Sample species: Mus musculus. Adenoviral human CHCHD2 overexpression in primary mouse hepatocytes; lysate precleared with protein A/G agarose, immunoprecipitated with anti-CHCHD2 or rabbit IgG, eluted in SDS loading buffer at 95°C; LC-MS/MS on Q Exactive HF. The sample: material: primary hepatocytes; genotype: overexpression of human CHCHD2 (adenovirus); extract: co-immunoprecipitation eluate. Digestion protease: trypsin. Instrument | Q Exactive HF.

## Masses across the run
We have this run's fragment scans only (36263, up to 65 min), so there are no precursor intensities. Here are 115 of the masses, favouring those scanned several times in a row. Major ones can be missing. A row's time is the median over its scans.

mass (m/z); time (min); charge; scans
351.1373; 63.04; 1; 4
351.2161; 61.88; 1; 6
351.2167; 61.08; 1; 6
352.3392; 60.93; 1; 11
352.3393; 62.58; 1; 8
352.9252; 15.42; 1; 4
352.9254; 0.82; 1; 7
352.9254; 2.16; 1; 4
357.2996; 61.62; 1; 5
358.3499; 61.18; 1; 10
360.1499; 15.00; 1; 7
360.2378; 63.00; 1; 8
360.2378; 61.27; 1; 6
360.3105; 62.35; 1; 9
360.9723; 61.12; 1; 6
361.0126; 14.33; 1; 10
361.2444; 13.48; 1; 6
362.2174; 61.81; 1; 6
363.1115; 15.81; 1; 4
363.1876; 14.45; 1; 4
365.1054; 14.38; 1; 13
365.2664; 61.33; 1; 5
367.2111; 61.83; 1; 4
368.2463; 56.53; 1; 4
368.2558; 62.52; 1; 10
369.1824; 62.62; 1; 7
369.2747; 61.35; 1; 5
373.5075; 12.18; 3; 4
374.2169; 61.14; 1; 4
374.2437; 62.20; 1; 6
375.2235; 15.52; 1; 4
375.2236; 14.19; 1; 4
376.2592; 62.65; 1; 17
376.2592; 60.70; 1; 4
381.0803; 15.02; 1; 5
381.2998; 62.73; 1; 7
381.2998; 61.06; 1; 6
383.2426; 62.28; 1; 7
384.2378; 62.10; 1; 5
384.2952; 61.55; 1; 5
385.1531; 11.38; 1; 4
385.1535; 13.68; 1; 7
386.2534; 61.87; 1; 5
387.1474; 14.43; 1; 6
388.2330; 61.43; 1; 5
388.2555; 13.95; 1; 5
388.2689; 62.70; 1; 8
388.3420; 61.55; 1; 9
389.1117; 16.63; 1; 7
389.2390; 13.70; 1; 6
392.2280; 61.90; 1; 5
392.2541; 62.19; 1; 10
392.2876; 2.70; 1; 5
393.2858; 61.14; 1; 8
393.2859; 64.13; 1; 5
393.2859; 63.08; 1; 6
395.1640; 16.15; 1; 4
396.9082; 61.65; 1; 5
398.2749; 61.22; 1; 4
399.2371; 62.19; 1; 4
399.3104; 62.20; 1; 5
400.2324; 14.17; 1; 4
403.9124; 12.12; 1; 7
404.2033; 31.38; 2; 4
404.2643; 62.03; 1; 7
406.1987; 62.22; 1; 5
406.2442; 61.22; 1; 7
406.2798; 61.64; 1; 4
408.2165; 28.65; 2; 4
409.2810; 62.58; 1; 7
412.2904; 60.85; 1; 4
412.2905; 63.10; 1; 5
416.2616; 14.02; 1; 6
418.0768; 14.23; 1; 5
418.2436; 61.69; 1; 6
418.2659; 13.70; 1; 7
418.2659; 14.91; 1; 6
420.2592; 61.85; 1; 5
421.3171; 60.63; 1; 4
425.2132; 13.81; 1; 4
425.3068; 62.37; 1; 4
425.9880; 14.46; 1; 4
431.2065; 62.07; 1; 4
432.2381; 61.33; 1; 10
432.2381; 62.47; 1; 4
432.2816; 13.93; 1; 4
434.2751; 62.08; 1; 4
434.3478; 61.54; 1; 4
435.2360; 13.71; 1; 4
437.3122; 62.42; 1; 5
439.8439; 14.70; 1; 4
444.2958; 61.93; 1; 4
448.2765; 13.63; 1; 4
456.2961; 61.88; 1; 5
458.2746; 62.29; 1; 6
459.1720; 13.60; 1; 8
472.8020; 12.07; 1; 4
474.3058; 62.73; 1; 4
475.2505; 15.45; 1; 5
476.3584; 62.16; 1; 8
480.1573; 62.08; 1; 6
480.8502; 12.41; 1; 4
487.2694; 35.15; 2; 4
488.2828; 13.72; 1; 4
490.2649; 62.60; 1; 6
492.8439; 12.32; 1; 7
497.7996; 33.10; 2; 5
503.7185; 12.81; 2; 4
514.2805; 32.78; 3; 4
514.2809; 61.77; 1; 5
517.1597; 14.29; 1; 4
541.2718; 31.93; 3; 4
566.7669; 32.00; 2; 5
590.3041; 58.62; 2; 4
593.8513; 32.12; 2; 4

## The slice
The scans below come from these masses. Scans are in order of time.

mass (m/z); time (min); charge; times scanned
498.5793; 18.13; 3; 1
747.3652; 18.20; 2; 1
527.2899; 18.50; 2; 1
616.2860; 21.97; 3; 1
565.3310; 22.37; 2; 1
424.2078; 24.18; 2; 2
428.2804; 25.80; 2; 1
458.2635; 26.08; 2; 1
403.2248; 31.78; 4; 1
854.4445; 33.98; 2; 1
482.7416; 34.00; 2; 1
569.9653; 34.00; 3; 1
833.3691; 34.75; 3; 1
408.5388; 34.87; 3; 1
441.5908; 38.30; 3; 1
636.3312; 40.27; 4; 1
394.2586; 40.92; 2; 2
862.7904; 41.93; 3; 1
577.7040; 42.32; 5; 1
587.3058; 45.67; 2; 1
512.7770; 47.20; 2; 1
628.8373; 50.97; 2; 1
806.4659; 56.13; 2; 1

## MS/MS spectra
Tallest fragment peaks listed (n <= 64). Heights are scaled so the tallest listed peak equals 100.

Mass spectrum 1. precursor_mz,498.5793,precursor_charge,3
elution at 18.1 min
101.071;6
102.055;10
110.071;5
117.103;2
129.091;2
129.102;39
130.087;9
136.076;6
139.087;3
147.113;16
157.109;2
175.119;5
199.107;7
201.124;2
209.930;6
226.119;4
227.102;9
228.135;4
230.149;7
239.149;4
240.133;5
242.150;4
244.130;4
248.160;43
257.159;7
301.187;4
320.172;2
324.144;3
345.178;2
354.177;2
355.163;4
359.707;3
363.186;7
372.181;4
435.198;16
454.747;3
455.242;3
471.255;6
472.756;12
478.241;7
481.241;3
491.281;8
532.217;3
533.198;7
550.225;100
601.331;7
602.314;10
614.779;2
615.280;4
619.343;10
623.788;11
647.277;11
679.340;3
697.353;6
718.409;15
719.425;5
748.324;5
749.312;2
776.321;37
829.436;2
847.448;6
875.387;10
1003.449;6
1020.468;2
Peaks accounted for:
147.113	y1+ +K
248.160	y2+ +T
363.186	y3+ +D
491.281	y4+ +K
619.343	y5+ +Q
718.409	y6+ +V
359.707	y6++
847.448	y7+ +E
472.756	y8++ +P
320.172	b2+ +RY
435.198	b3+ +D
550.225	b4+ +D
647.277	b5+ +P
324.144	b5++
776.321	b6+ +E
875.387	b7+ +V
1003.449	b8+ +Q
623.788	b10++ +KD
129.102	y1-H2O+
130.087	y1-NH3+
230.149	y2-H2O+
345.178	y3-H2O+
601.331	y5-H2O+
602.314	y5-NH3+
829.436	y7-H2O+
532.217	b4-H2O+
533.198	b4-NH3+
614.779	b10-H2O++
615.280	b10-NH3++
748.324	a6+
199.107	int(PE-CO)
227.102	int(PE)
228.135	int(VQ)
244.130	int(KD)
257.159	int(QK)
471.255	int(VQKD)
697.353	int(PEVQKD)
101.071	immonium Q
102.055	immonium E
136.076	immonium Y
Possible peptides:
* RYDDPEVQKDTK	99%

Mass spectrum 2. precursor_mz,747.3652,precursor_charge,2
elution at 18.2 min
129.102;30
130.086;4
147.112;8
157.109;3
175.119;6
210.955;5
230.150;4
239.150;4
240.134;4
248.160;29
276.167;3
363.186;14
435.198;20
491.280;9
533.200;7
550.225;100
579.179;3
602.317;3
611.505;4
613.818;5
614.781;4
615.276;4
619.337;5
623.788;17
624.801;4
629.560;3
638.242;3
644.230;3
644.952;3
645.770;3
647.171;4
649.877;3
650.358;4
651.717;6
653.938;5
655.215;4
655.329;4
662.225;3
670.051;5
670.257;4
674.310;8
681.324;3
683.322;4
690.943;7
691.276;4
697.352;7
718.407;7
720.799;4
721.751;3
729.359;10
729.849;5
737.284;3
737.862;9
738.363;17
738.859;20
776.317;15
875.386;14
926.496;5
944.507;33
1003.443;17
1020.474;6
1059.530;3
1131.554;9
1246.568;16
The same neutral mass as scan 1, in a different charge state and at about the same time. The peaks in common include that scan's b8+, b10++, y1+, y2+, y3+, y4+, y5+ and y6+.
Peaks accounted for:
147.112	y1+ +K
248.160	y2+ +T
363.186	y3+ +D
491.280	y4+ +K
619.337	y5+ +Q
718.407	y6+ +V
944.507	y8+ +PE
1059.530	y9+ +D
435.198	b3+ +RYD
550.225	b4+ +D
776.317	b6+ +PE
875.386	b7+ +V
1003.443	b8+ +Q
1246.568	b10+ +KD
623.788	b10++
674.310	b11++ +T
129.102	y1-H2O+
130.086	y1-NH3+
230.150	y2-H2O+
602.317	y5-NH3+
926.496	y8-H2O+
533.200	b4-NH3+
614.781	b10-H2O++
615.276	b10-NH3++
738.363	precursor-H2O++
697.352	int(PEVQKD)
738.859	precursor-H2O++ 13C
Possible peptides:
* RYDDPEVQKDTK	99%

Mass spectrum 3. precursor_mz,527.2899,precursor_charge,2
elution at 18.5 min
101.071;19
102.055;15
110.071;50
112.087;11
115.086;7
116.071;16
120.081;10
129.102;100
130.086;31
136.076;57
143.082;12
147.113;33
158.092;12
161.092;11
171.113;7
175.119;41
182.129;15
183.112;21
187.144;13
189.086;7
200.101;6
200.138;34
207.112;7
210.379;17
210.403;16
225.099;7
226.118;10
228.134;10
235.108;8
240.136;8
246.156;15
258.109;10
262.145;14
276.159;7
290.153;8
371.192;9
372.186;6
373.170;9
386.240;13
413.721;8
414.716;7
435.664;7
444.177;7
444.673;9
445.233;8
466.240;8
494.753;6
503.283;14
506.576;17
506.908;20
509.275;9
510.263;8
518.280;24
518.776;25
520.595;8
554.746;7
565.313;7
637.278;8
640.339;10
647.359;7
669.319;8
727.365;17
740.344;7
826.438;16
Peaks accounted for:
147.113	y1+ +K
262.145	y2+ +D
503.283	y4+ +LQ
640.339	y5+ +H
727.365	y6+ +S
826.438	y7+ +V
413.721	y7++
228.134	b2+ +QV
129.102	y1-H2O+
130.086	y1-NH3+
372.186	y3-H2O+
373.170	y3-NH3+
647.359	b6-NH3+
445.233	b8-H2O++
101.071	a1+
200.138	a2+
518.280	precursor-H2O++
518.776	precursor-NH3++
466.240	int(SHLQ)
110.071	immonium H
Possible peptides:
* QVVSHLQDK	90%

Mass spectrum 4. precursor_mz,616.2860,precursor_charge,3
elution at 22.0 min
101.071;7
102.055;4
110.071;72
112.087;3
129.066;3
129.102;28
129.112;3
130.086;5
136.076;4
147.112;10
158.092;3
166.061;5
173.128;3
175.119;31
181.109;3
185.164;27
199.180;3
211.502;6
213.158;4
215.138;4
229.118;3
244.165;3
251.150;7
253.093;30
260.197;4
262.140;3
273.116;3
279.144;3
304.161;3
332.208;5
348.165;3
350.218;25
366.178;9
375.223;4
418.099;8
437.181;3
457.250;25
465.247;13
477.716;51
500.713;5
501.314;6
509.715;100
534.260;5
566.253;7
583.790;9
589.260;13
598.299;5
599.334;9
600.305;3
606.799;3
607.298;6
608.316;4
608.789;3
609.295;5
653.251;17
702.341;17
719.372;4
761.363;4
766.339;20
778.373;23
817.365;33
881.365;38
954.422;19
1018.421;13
Peaks accounted for: nothing assigned
Possible peptides: no peptide assigned

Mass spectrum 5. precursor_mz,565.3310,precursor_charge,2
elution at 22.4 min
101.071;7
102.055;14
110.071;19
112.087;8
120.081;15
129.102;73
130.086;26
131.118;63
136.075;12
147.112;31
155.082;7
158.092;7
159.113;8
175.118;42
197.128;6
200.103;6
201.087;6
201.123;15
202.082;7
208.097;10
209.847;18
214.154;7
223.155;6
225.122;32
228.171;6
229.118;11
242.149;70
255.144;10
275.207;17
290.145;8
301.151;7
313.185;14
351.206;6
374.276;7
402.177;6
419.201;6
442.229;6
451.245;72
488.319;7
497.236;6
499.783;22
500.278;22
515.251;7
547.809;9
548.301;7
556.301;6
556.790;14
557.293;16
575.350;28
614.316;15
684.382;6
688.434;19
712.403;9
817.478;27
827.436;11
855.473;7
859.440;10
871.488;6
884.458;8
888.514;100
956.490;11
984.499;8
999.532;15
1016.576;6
Peaks accounted for:
147.112	y1+ +K
275.207	y2+ +K
374.276	y3+ +V
488.319	y4+ +N
575.350	y5+ +S
688.434	y6+ +I
817.478	y7+ +E
888.514	y8+ +A
1016.576	y9+ +Q
242.149	b2+ +LQ
313.185	b3+ +A
442.229	b4+ +E
129.102	y1-H2O+
130.086	y1-NH3+
871.488	y8-NH3+
499.783	y9-H2O++
500.278	y9-NH3++
225.122	b2-NH3+
214.154	a2+
200.103	int(QA)
201.087	int(AE)
201.123	int(IS)
202.082	int(SN)
228.171	int(VK)
301.151	int(SNV)
101.071	immonium Q
102.055	immonium E
Possible peptides:
* LQAEISNVKK	99%
Probably co-isolated: FRDIQAQPR, charge 2, m/z 565.81; its peaks: y1+ 175.118, b3+ 419.201, y7+ 827.436, b7+ 859.440, b8+ 956.490

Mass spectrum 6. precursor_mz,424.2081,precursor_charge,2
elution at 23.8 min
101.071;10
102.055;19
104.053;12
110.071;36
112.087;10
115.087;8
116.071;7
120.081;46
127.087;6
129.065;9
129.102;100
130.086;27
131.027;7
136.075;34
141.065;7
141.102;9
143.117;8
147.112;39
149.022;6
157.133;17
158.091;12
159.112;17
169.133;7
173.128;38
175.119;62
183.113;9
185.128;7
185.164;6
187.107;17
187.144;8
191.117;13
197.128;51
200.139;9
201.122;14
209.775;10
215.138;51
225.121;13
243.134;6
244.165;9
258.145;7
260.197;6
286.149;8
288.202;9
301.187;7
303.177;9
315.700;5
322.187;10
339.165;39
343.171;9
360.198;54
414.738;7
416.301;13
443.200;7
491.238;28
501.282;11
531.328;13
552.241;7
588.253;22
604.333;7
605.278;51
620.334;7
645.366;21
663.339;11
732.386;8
Peaks accounted for:
175.119	y1+ +R
303.177	y2+ +Q
360.198	y3+ +G
491.238	y4+ +M
605.278	y5+ +N
243.134	b2+ +EL
158.091	y1-NH3+
286.149	y2-NH3+
343.171	y3-NH3+
588.253	y5-NH3+
225.121	b2-H2O+
339.165	b3-H2O+
102.055	a1+
215.138	a2+
101.071	immonium Q
104.053	immonium M
112.087	immonium R-NH3
Possible peptides:
* ELNMGQR	99%

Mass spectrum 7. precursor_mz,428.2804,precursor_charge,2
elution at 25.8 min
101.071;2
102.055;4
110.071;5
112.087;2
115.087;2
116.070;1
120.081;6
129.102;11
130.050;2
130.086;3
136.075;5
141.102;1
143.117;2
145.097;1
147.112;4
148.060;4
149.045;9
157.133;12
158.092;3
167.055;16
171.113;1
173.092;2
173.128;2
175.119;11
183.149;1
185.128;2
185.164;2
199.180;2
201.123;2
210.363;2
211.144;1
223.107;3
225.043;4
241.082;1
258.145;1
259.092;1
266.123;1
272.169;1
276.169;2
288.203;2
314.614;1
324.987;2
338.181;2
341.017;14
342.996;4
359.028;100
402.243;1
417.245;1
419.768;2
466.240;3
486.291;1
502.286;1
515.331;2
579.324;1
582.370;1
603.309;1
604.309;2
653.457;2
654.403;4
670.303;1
Peaks accounted for:
175.119	y1+ +R
402.243	y3+ +LN
515.331	y4+ +L
185.128	b2+ +LA
158.092	y1-NH3+
654.403	y5-NH3+
157.133	a2+
419.768	precursor-NH3++
112.087	immonium R-NH3
Possible peptides:
* LARLLNR	60%

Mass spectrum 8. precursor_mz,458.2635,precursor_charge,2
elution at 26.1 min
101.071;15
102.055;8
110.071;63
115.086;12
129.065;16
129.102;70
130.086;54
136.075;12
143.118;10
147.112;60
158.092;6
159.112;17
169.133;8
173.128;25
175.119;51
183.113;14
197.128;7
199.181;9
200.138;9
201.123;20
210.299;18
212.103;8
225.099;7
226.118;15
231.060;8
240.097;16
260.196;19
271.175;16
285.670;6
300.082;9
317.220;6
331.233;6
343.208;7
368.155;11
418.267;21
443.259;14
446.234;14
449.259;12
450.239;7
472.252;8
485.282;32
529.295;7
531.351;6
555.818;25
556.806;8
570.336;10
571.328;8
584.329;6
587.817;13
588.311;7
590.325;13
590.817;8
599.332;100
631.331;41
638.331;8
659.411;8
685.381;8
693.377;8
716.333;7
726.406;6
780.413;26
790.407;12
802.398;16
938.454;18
Peaks accounted for:
147.112	y1+ +K
260.196	y2+ +L
331.233	y3+ +A
418.267	y4+ +S
531.351	y5+ +L
659.411	y6+ +Q
129.102	y1-H2O+
130.086	y1-NH3+
201.123	y4-NH3++
240.097	b2-NH3+
368.155	b3-NH3+
638.331	b6-H2O+
101.071	a1+
449.259	precursor-H2O++
Possible peptides:
* QQQLSALK	90%

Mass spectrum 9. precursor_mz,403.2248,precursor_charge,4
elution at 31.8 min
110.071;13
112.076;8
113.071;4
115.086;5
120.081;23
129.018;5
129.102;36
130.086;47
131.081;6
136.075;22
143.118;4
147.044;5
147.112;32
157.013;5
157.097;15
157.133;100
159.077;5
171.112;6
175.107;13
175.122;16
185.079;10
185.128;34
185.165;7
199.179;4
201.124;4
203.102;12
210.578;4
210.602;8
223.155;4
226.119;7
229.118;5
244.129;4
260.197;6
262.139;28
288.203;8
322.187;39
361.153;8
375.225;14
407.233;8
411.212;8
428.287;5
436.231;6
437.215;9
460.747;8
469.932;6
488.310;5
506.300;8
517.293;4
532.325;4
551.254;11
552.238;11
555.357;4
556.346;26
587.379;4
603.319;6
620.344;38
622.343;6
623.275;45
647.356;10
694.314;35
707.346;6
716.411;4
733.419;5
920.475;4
Peaks accounted for:
147.112	y1+ +K
262.139	y2+ +D
375.225	y3+ +I
488.310	y4+ +L
587.379	y5+ +V
716.411	y6+ +E
469.932	y12+++
203.102	b2+ +TT
129.102	y1-H2O+
130.086	y1-NH3+
244.129	y2-H2O+
647.356	y11-NH3++
175.107	a2+
110.071	immonium H
Possible peptides:
* TTPTDKHIEVLIDK	99%
Probably co-isolated: LAADDFR, charge 2, m/z 404.20; its peaks: b2+ 185.128, y2+ 322.187, y3+ 437.215, y4+ 552.238, y5+ 623.275, y6+ 694.314

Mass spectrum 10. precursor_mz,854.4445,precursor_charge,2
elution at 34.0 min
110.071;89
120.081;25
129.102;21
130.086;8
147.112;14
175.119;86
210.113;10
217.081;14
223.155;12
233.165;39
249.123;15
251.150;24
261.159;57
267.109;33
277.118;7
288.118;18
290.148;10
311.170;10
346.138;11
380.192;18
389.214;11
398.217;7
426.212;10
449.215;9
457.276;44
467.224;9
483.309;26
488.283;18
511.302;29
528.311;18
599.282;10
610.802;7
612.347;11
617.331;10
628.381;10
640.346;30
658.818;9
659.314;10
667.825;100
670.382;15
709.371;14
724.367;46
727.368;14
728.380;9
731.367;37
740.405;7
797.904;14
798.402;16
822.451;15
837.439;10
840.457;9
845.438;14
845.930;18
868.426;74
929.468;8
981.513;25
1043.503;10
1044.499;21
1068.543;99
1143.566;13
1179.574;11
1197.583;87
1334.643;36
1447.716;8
Peaks accounted for:
175.119	y1+ +R
290.148	y2+ +D
389.214	y3+ +V
488.283	y4+ +V
617.331	y5+ +E
731.367	y6+ +N
868.426	y7+ +H
981.513	y8+ +I
1068.543	y9+ +S
1197.583	y10+ +E
1334.643	y11+ +H
667.825	y11++
1447.716	y12+ +L
724.367	y12++
797.904	y13++ +F
261.159	b2+ +LF
511.302	b4+ +LH
640.346	b5+ +E
840.457	b7+ +SI
610.802	b10++ +HNE
1179.574	y10-H2O+
658.818	y11-H2O++
659.314	y11-NH3++
709.371	b6-H2O+
822.451	b7-H2O+
233.165	a2+
483.309	a4+
612.347	a5+
845.438	precursor-H2O++
845.930	precursor-NH3++
217.081	int(ES)
223.155	int(LH-CO)
251.150	int(LH)
267.109	int(HE)
380.192	int(LHE)
398.217	int(FLH)
467.224	int(LHES)
110.071	immonium H
120.081	immonium F
798.402	y13++ 13C
Possible peptides:
* LFLHESIHNEVVDR	99%

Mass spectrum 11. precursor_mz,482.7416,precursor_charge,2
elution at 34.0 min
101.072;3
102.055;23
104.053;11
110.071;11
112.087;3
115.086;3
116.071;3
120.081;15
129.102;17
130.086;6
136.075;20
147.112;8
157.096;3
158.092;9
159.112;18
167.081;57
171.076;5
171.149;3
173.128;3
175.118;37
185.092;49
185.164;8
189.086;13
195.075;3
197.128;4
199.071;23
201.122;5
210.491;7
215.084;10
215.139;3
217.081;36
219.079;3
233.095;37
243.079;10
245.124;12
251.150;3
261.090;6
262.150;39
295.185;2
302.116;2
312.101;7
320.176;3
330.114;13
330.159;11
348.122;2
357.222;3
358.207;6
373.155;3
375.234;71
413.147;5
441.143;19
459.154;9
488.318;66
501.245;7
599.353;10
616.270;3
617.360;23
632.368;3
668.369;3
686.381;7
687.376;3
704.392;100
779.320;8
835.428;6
Peaks accounted for:
175.118	y1+ +R
262.150	y2+ +S
375.234	y3+ +L
488.318	y4+ +I
617.360	y5+ +E
704.392	y6+ +S
835.428	y7+ +M
261.090	b2+ +EM
348.122	b3+ +S
158.092	y1-NH3+
245.124	y2-NH3+
357.222	y3-H2O+
358.207	y3-NH3+
599.353	y5-H2O+
686.381	y6-H2O+
243.079	b2-H2O+
330.114	b3-H2O+
459.154	b4-H2O+
102.055	a1+
233.095	a2+
173.128	int(LS-CO)
189.086	int(SE-CO)
199.071	int(SE-H2O)
201.122	int(LS)
217.081	int(SE)
219.079	int(MS)
104.053	immonium M
112.087	immonium R-NH3
Possible peptides:
* EMSEILSR	99%

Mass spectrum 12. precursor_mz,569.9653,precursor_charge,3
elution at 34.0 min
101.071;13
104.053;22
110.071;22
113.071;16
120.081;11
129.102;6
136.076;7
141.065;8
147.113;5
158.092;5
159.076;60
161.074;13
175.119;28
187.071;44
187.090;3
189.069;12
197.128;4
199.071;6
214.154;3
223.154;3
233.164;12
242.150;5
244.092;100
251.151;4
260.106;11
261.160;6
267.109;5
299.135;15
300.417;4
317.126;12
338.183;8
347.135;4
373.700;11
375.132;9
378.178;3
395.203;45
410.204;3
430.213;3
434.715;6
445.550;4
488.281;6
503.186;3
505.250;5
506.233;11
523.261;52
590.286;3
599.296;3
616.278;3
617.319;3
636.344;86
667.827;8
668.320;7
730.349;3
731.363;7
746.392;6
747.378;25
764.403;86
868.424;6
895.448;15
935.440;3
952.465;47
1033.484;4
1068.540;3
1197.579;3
The same neutral mass as scan 10, in a different charge state and at about the same time. The peaks in common include that scan's y1+, y4+, y5+, y6+, y7+, y9+, y10+ and y11++.
Peaks accounted for:
175.119	y1+ +R
488.281	y4+ +VVD
617.319	y5+ +E
731.363	y6+ +N
868.424	y7+ +H
434.715	y7++
1068.540	y9+ +SI
1197.579	y10+ +E
599.296	y10++
667.827	y11++ +H
445.550	y11+++
261.160	b2+ +LF
158.092	y1-NH3+
590.286	y10-H2O++
233.164	a2+
110.071	immonium H
120.081	immonium F
Possible peptides:
* LFLHESIHNEVVDR	90%
Probably co-isolated: DAGMQLQGYR, charge 2, m/z 569.77; its peaks: b2+ 187.071, b3+ 244.092, y2+ 338.183, b4+ 375.132, y3+ 395.203, b5+ 503.186, y4+ 523.261, y5+ 636.344, y6+ 764.403, y7+ 895.448, y8+ 952.465

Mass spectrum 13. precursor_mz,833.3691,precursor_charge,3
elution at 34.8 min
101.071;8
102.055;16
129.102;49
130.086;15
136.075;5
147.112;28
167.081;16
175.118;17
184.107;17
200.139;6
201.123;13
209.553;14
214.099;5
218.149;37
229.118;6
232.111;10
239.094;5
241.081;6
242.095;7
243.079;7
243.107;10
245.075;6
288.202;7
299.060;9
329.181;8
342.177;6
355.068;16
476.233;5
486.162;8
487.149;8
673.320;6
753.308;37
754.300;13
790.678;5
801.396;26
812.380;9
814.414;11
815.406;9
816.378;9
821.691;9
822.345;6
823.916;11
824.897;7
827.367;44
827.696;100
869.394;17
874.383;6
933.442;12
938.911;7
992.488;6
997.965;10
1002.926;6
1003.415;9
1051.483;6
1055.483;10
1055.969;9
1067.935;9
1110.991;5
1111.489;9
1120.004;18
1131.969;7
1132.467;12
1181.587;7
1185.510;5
Peaks accounted for:
147.112	y1+ +K
218.149	y2+ +A
476.233	y4+ +EE
812.380	y13++
869.394	y14++ +N
933.442	y15++ +K
997.965	y16++ +E
1055.483	y17++ +D
1120.004	y18++ +E
1185.510	y19++ +M
790.678	y19+++
129.102	y1-H2O+
130.086	y1-NH3+
200.139	y2-H2O+
201.123	y2-NH3+
329.181	y3-H2O+
1110.991	y18-H2O++
1111.489	y18-NH3++
242.095	b2-H2O+
243.079	b2-NH3+
486.162	b4-H2O+
487.149	b4-NH3+
753.308	b12-NH3++
874.383	b14-NH3++
1002.926	b16-H2O++
1003.415	b16-NH3++
1067.935	b17-NH3++
1131.969	b18-H2O++
1132.467	b18-NH3++
101.071	a1+
232.111	a2+
827.367	precursor-H2O+++
827.696	precursor-NH3+++
245.075	int(ED)
102.055	immonium E
Possible peptides:
* QMEDEKNSFREQLEEEEEAK	99%

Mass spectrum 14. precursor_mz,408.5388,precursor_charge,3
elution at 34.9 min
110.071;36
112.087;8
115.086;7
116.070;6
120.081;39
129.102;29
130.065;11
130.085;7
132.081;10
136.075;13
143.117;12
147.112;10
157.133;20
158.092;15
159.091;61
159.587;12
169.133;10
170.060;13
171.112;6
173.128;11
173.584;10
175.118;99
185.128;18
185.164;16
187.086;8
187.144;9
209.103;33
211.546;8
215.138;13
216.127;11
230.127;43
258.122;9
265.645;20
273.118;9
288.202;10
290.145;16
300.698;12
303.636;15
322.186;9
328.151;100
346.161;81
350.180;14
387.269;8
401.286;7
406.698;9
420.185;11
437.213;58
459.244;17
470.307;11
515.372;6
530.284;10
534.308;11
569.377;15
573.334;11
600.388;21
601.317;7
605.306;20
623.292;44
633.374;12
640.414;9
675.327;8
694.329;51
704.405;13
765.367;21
Peaks accounted for:
175.118	y1+ +R
459.244	y3+ +FH
230.127	y3++
530.284	y4+ +A
265.645	y4++
694.329	b6+
765.367	b7+ +A
158.092	y1-NH3+
110.071	immonium H
112.087	immonium R-NH3
120.081	immonium F
Possible peptides:
* HLDGDRAFHR	60%

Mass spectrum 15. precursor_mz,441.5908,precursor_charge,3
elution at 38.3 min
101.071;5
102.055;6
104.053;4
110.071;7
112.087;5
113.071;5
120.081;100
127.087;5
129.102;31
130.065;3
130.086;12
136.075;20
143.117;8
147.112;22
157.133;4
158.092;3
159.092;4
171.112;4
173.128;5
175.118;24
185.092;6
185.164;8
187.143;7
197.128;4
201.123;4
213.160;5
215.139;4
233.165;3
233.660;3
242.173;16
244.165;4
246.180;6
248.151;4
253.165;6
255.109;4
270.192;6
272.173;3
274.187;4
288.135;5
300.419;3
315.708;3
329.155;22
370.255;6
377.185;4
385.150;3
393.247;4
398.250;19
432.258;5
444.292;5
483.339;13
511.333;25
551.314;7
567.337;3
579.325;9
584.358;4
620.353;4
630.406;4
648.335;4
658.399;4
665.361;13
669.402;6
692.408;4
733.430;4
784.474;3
Peaks accounted for:
147.112	y1+ +K
246.180	y2+ +V
393.247	y3+ +F
197.128	y3++
551.314	y5+ +GT
665.361	y6+ +N
270.192	b2+ +LR
398.250	b3+ +Q
511.333	b4+ +I
658.399	b5+ +F
129.102	y1-H2O+
130.086	y1-NH3+
648.335	y6-NH3+
253.165	b2-NH3+
127.087	b2-NH3++
370.255	a3+
483.339	a4+
630.406	a5+
101.071	immonium Q
112.087	immonium R-NH3
120.081	immonium F
Possible peptides:
* LRQIFNGTFVK	98%

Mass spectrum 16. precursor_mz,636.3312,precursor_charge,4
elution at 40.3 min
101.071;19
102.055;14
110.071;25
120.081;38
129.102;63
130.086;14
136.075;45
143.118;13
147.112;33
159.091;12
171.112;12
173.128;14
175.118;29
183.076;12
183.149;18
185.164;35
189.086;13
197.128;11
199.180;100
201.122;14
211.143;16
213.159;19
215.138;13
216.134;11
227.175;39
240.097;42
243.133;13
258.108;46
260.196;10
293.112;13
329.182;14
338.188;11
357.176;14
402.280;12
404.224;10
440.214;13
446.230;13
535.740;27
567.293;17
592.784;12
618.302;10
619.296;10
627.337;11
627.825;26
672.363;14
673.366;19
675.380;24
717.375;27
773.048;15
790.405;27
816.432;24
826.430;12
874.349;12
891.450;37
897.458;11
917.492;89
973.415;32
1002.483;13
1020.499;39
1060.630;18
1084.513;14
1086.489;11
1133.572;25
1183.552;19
Peaks accounted for:
175.118	y1+ +R
402.280	y3+ +KV
675.380	y6+ +TGD
338.188	y6++
790.405	y7+ +D
891.450	y8+ +T
446.230	y8++
1020.499	y9+ +E
1133.572	y10+ +L
567.293	y10++
672.363	y12++ +PL
227.175	b2+ +LL
826.430	b15++
329.182	y6-H2O++
1002.483	y9-H2O+
199.180	a2+
102.055	immonium E
Possible peptides:
* LLVDDDRGVSEPLLETDTGDKVR	90%

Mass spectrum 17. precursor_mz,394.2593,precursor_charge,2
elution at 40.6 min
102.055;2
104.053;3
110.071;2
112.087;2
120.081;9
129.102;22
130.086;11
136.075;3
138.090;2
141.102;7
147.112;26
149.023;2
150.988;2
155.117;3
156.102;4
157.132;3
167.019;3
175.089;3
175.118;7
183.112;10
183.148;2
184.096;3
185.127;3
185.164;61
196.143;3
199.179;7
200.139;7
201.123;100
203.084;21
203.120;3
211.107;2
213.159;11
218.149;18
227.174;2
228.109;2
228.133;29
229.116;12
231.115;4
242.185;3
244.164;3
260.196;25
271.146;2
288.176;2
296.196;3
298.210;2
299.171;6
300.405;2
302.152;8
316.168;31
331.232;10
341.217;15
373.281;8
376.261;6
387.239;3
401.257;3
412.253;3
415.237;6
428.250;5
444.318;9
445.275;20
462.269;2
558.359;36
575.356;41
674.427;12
Peaks accounted for:
147.112	y1+ +K
260.196	y2+ +I
373.281	y3+ +I
444.318	y4+ +A
575.356	y5+ +M
674.427	y6+ +V
213.159	b2+ +LV
415.237	b4+ +MA
129.102	y1-H2O+
130.086	y1-NH3+
242.185	y2-H2O+
185.164	a2+
387.239	a4+
298.210	int(AII)
302.152	int(VMA)
316.168	int(MAI)
104.053	immonium M
Possible peptides:
* LVMAIIK	95%

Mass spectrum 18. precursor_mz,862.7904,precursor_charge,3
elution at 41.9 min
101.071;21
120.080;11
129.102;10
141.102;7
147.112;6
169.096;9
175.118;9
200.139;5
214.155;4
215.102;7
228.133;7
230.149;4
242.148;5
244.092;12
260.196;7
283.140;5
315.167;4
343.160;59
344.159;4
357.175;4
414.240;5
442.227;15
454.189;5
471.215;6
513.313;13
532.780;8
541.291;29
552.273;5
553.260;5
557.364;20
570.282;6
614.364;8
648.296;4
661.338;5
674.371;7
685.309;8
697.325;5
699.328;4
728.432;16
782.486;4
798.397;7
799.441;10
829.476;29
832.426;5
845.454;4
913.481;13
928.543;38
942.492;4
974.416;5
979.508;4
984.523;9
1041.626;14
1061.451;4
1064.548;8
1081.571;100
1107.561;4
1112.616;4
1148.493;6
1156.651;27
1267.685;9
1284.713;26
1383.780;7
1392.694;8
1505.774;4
Peaks accounted for:
513.313	y4+
614.364	y5+ +T
799.441	y7+ +GQ
913.481	y8+ +N
984.523	y9+ +A
1081.571	y10+ +P
541.291	y10++
230.149	b2+ +TK
674.371	b6+
832.426	b8+ +TG
979.508	b9+ +F
1107.561	b10+ +Q
661.338	b12++ +VD
1392.694	b13+ +A
1505.774	b14+ +I
1064.548	y10-NH3+
532.780	y10-NH3++
442.227	b4-H2O+
283.140	int(PAN)
343.160	int(QVD)
101.071	immonium Q
120.080	immonium F
Possible peptides:
* TKTETITGFQVDAIPANGQTPVQR(me)	45%

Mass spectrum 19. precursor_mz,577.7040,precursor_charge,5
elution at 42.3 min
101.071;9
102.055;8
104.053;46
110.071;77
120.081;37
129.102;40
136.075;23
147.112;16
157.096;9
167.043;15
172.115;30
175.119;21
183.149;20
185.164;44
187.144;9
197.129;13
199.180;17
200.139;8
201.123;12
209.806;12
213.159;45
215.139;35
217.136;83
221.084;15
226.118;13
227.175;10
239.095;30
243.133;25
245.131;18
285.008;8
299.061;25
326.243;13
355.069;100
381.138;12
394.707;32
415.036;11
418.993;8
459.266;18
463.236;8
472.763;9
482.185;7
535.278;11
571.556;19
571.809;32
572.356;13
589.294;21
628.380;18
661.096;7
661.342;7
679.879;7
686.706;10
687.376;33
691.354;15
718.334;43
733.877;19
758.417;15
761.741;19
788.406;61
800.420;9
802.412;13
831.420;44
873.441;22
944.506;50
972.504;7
Peaks accounted for:
175.119	y1+ +R
691.354	y7+
788.406	y8+ +P
394.707	y8++
463.236	y9++ +H
733.877	y16++
686.706	y21+++
761.741	y23+++ +PQ
245.131	b2+ +ML
802.412	b15++
535.278	b15+++
217.136	a2+
101.071	immonium Q
102.055	immonium E
104.053	immonium M
110.071	immonium H
Possible peptides:
* MLEIDPQKVNIHGGAVSLGHPIGMSGAR	90%

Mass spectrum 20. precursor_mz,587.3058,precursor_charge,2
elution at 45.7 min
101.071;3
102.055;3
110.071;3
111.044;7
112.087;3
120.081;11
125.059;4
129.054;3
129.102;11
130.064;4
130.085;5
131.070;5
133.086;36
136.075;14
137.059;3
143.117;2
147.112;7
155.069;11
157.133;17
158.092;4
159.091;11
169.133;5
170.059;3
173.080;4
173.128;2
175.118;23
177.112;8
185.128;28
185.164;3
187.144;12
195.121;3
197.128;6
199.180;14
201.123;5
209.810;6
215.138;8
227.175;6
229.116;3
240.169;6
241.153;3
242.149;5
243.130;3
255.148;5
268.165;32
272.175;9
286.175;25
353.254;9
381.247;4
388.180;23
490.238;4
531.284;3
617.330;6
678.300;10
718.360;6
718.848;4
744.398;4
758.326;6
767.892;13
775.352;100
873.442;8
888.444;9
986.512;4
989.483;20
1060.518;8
Peaks accounted for:
175.118	y1+ +R
490.238	y3+ +WE
678.300	y5+ +GM
775.352	y6+ +P
388.180	y6++
888.444	y7+ +L
989.483	y8+ +T
1060.518	y9+ +A
185.128	b2+ +IA
286.175	b3+ +T
158.092	y1-NH3+
758.326	y6-NH3+
268.165	b3-H2O+
381.247	b4-H2O+
157.133	a2+
187.144	int(TL-CO)
197.128	int(TL-H2O)
215.138	int(TL)
102.055	immonium E
112.087	immonium R-NH3
159.091	immonium W
Possible peptides:
* IATLPGMWER	99%

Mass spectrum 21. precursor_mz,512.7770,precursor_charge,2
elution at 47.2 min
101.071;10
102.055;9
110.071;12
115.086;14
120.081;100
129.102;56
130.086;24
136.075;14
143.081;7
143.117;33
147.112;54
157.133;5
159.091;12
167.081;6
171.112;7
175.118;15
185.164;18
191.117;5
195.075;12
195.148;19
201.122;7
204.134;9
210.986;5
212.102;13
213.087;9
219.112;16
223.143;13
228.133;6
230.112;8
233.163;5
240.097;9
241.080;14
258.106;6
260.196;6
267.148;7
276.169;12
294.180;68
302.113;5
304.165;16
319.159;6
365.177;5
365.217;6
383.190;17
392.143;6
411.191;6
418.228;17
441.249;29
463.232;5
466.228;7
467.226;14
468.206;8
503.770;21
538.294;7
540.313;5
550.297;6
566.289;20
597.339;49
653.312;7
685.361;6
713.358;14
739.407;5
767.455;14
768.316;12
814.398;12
Peaks accounted for:
147.112	y1+ +K
294.180	y2+ +F
441.249	y3+ +F
540.313	y4+ +V
597.339	y5+ +G
258.106	b2+ +QE
129.102	y1-H2O+
130.086	y1-NH3+
276.169	y2-H2O+
240.097	b2-H2O+
241.080	b2-NH3+
411.191	b4-NH3+
467.226	b5-H2O+
468.206	b5-NH3+
566.289	b6-H2O+
713.358	b7-H2O+
101.071	a1+
230.112	a2+
503.770	precursor-H2O++
143.117	int(GI-CO)
171.112	int(GI)
228.133	int(GIG)
304.165	int(GVF)
102.055	immonium E
120.081	immonium F
Possible peptides:
* QEGIGVFFK	99%

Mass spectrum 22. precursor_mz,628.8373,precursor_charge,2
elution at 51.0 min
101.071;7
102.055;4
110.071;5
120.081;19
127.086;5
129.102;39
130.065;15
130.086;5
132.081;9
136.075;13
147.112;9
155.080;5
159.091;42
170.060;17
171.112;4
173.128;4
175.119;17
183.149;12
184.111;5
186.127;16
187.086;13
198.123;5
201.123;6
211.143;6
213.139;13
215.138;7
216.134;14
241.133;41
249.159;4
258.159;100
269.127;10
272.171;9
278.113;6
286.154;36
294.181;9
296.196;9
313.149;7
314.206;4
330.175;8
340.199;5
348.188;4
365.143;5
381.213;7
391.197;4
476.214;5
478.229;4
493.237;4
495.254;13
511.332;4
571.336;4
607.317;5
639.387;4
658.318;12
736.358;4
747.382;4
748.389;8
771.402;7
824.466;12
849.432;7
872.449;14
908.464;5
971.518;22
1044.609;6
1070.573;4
Peaks accounted for:
294.181	y2+ +KF
381.213	y3+ +S
495.254	y4+ +N
658.318	y5+ +Y
771.402	y6+ +L
872.449	y7+ +T
971.518	y8+ +V
286.154	b2+ +WV
478.229	y4-NH3+
258.159	a2+
173.128	int(VT-CO)
198.123	int(SK-H2O)
201.123	int(VT)
215.138	int(TL)
216.134	int(SK)
278.113	int(YN)
296.196	int(VTL-H2O)
314.206	int(VTL)
330.175	int(NSK)
365.143	int(YNS)
391.197	int(LYN)
493.237	int(YNSK)
120.081	immonium F
136.075	immonium Y
159.091	immonium W
Possible peptides:
* WVVTLYNSKF	99%

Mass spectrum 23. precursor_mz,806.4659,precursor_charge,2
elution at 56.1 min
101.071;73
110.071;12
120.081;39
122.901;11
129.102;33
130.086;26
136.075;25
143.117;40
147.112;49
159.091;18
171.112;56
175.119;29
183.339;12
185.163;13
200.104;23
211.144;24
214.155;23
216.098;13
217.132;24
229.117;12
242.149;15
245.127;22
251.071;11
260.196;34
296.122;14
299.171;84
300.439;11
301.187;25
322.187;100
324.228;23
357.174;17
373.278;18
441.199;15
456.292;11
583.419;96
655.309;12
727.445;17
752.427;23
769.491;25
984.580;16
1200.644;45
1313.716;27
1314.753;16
Peaks accounted for:
147.112	y1+ +K
260.196	y2+ +L
373.278	y3+ +L
583.419	y5+ +PL
769.491	y6+ +W
984.580	y8+ +SQ
1200.644	y10+ +DT
171.112	b2+ +VA
299.171	b3+ +Q
129.102	y1-H2O+
130.086	y1-NH3+
143.117	a2+
211.144	int(PL)
214.155	int(QL-CO)
216.098	int(SQ)
229.117	int(LD)
242.149	int(QL)
324.228	int(PLL)
357.174	int(QLD)
101.071	immonium Q
159.091	immonium W
Possible peptides:
* VAQLDTSQWPLLLK	90%

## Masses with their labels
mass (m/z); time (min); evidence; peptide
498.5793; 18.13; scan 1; RYDDPEVQKDTK
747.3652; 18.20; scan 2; RYDDPEVQKDTK
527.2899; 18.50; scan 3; QVVSHLQDK
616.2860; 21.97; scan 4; unlabelled
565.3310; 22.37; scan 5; LQAEISNVKK
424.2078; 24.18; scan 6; ELNMGQR
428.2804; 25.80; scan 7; LARLLNR (uncertain)
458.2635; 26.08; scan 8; QQQLSALK
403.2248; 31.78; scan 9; TTPTDKHIEVLIDK
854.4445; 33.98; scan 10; LFLHESIHNEVVDR
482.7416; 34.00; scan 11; EMSEILSR
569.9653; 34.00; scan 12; LFLHESIHNEVVDR
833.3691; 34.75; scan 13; QMEDEKNSFREQLEEEEEAK
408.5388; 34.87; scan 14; HLDGDRAFHR (uncertain)
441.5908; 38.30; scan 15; LRQIFNGTFVK
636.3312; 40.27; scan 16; LLVDDDRGVSEPLLETDTGDKVR
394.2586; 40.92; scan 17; LVMAIIK
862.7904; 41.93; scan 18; TKTETITGFQVDAIPANGQTPVQR(me) (only a guess)
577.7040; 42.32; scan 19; MLEIDPQKVNIHGGAVSLGHPIGMSGAR
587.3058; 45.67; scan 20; IATLPGMWER
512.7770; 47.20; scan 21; QEGIGVFFK
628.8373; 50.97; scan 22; WVVTLYNSKF
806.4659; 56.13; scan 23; VAQLDTSQWPLLLK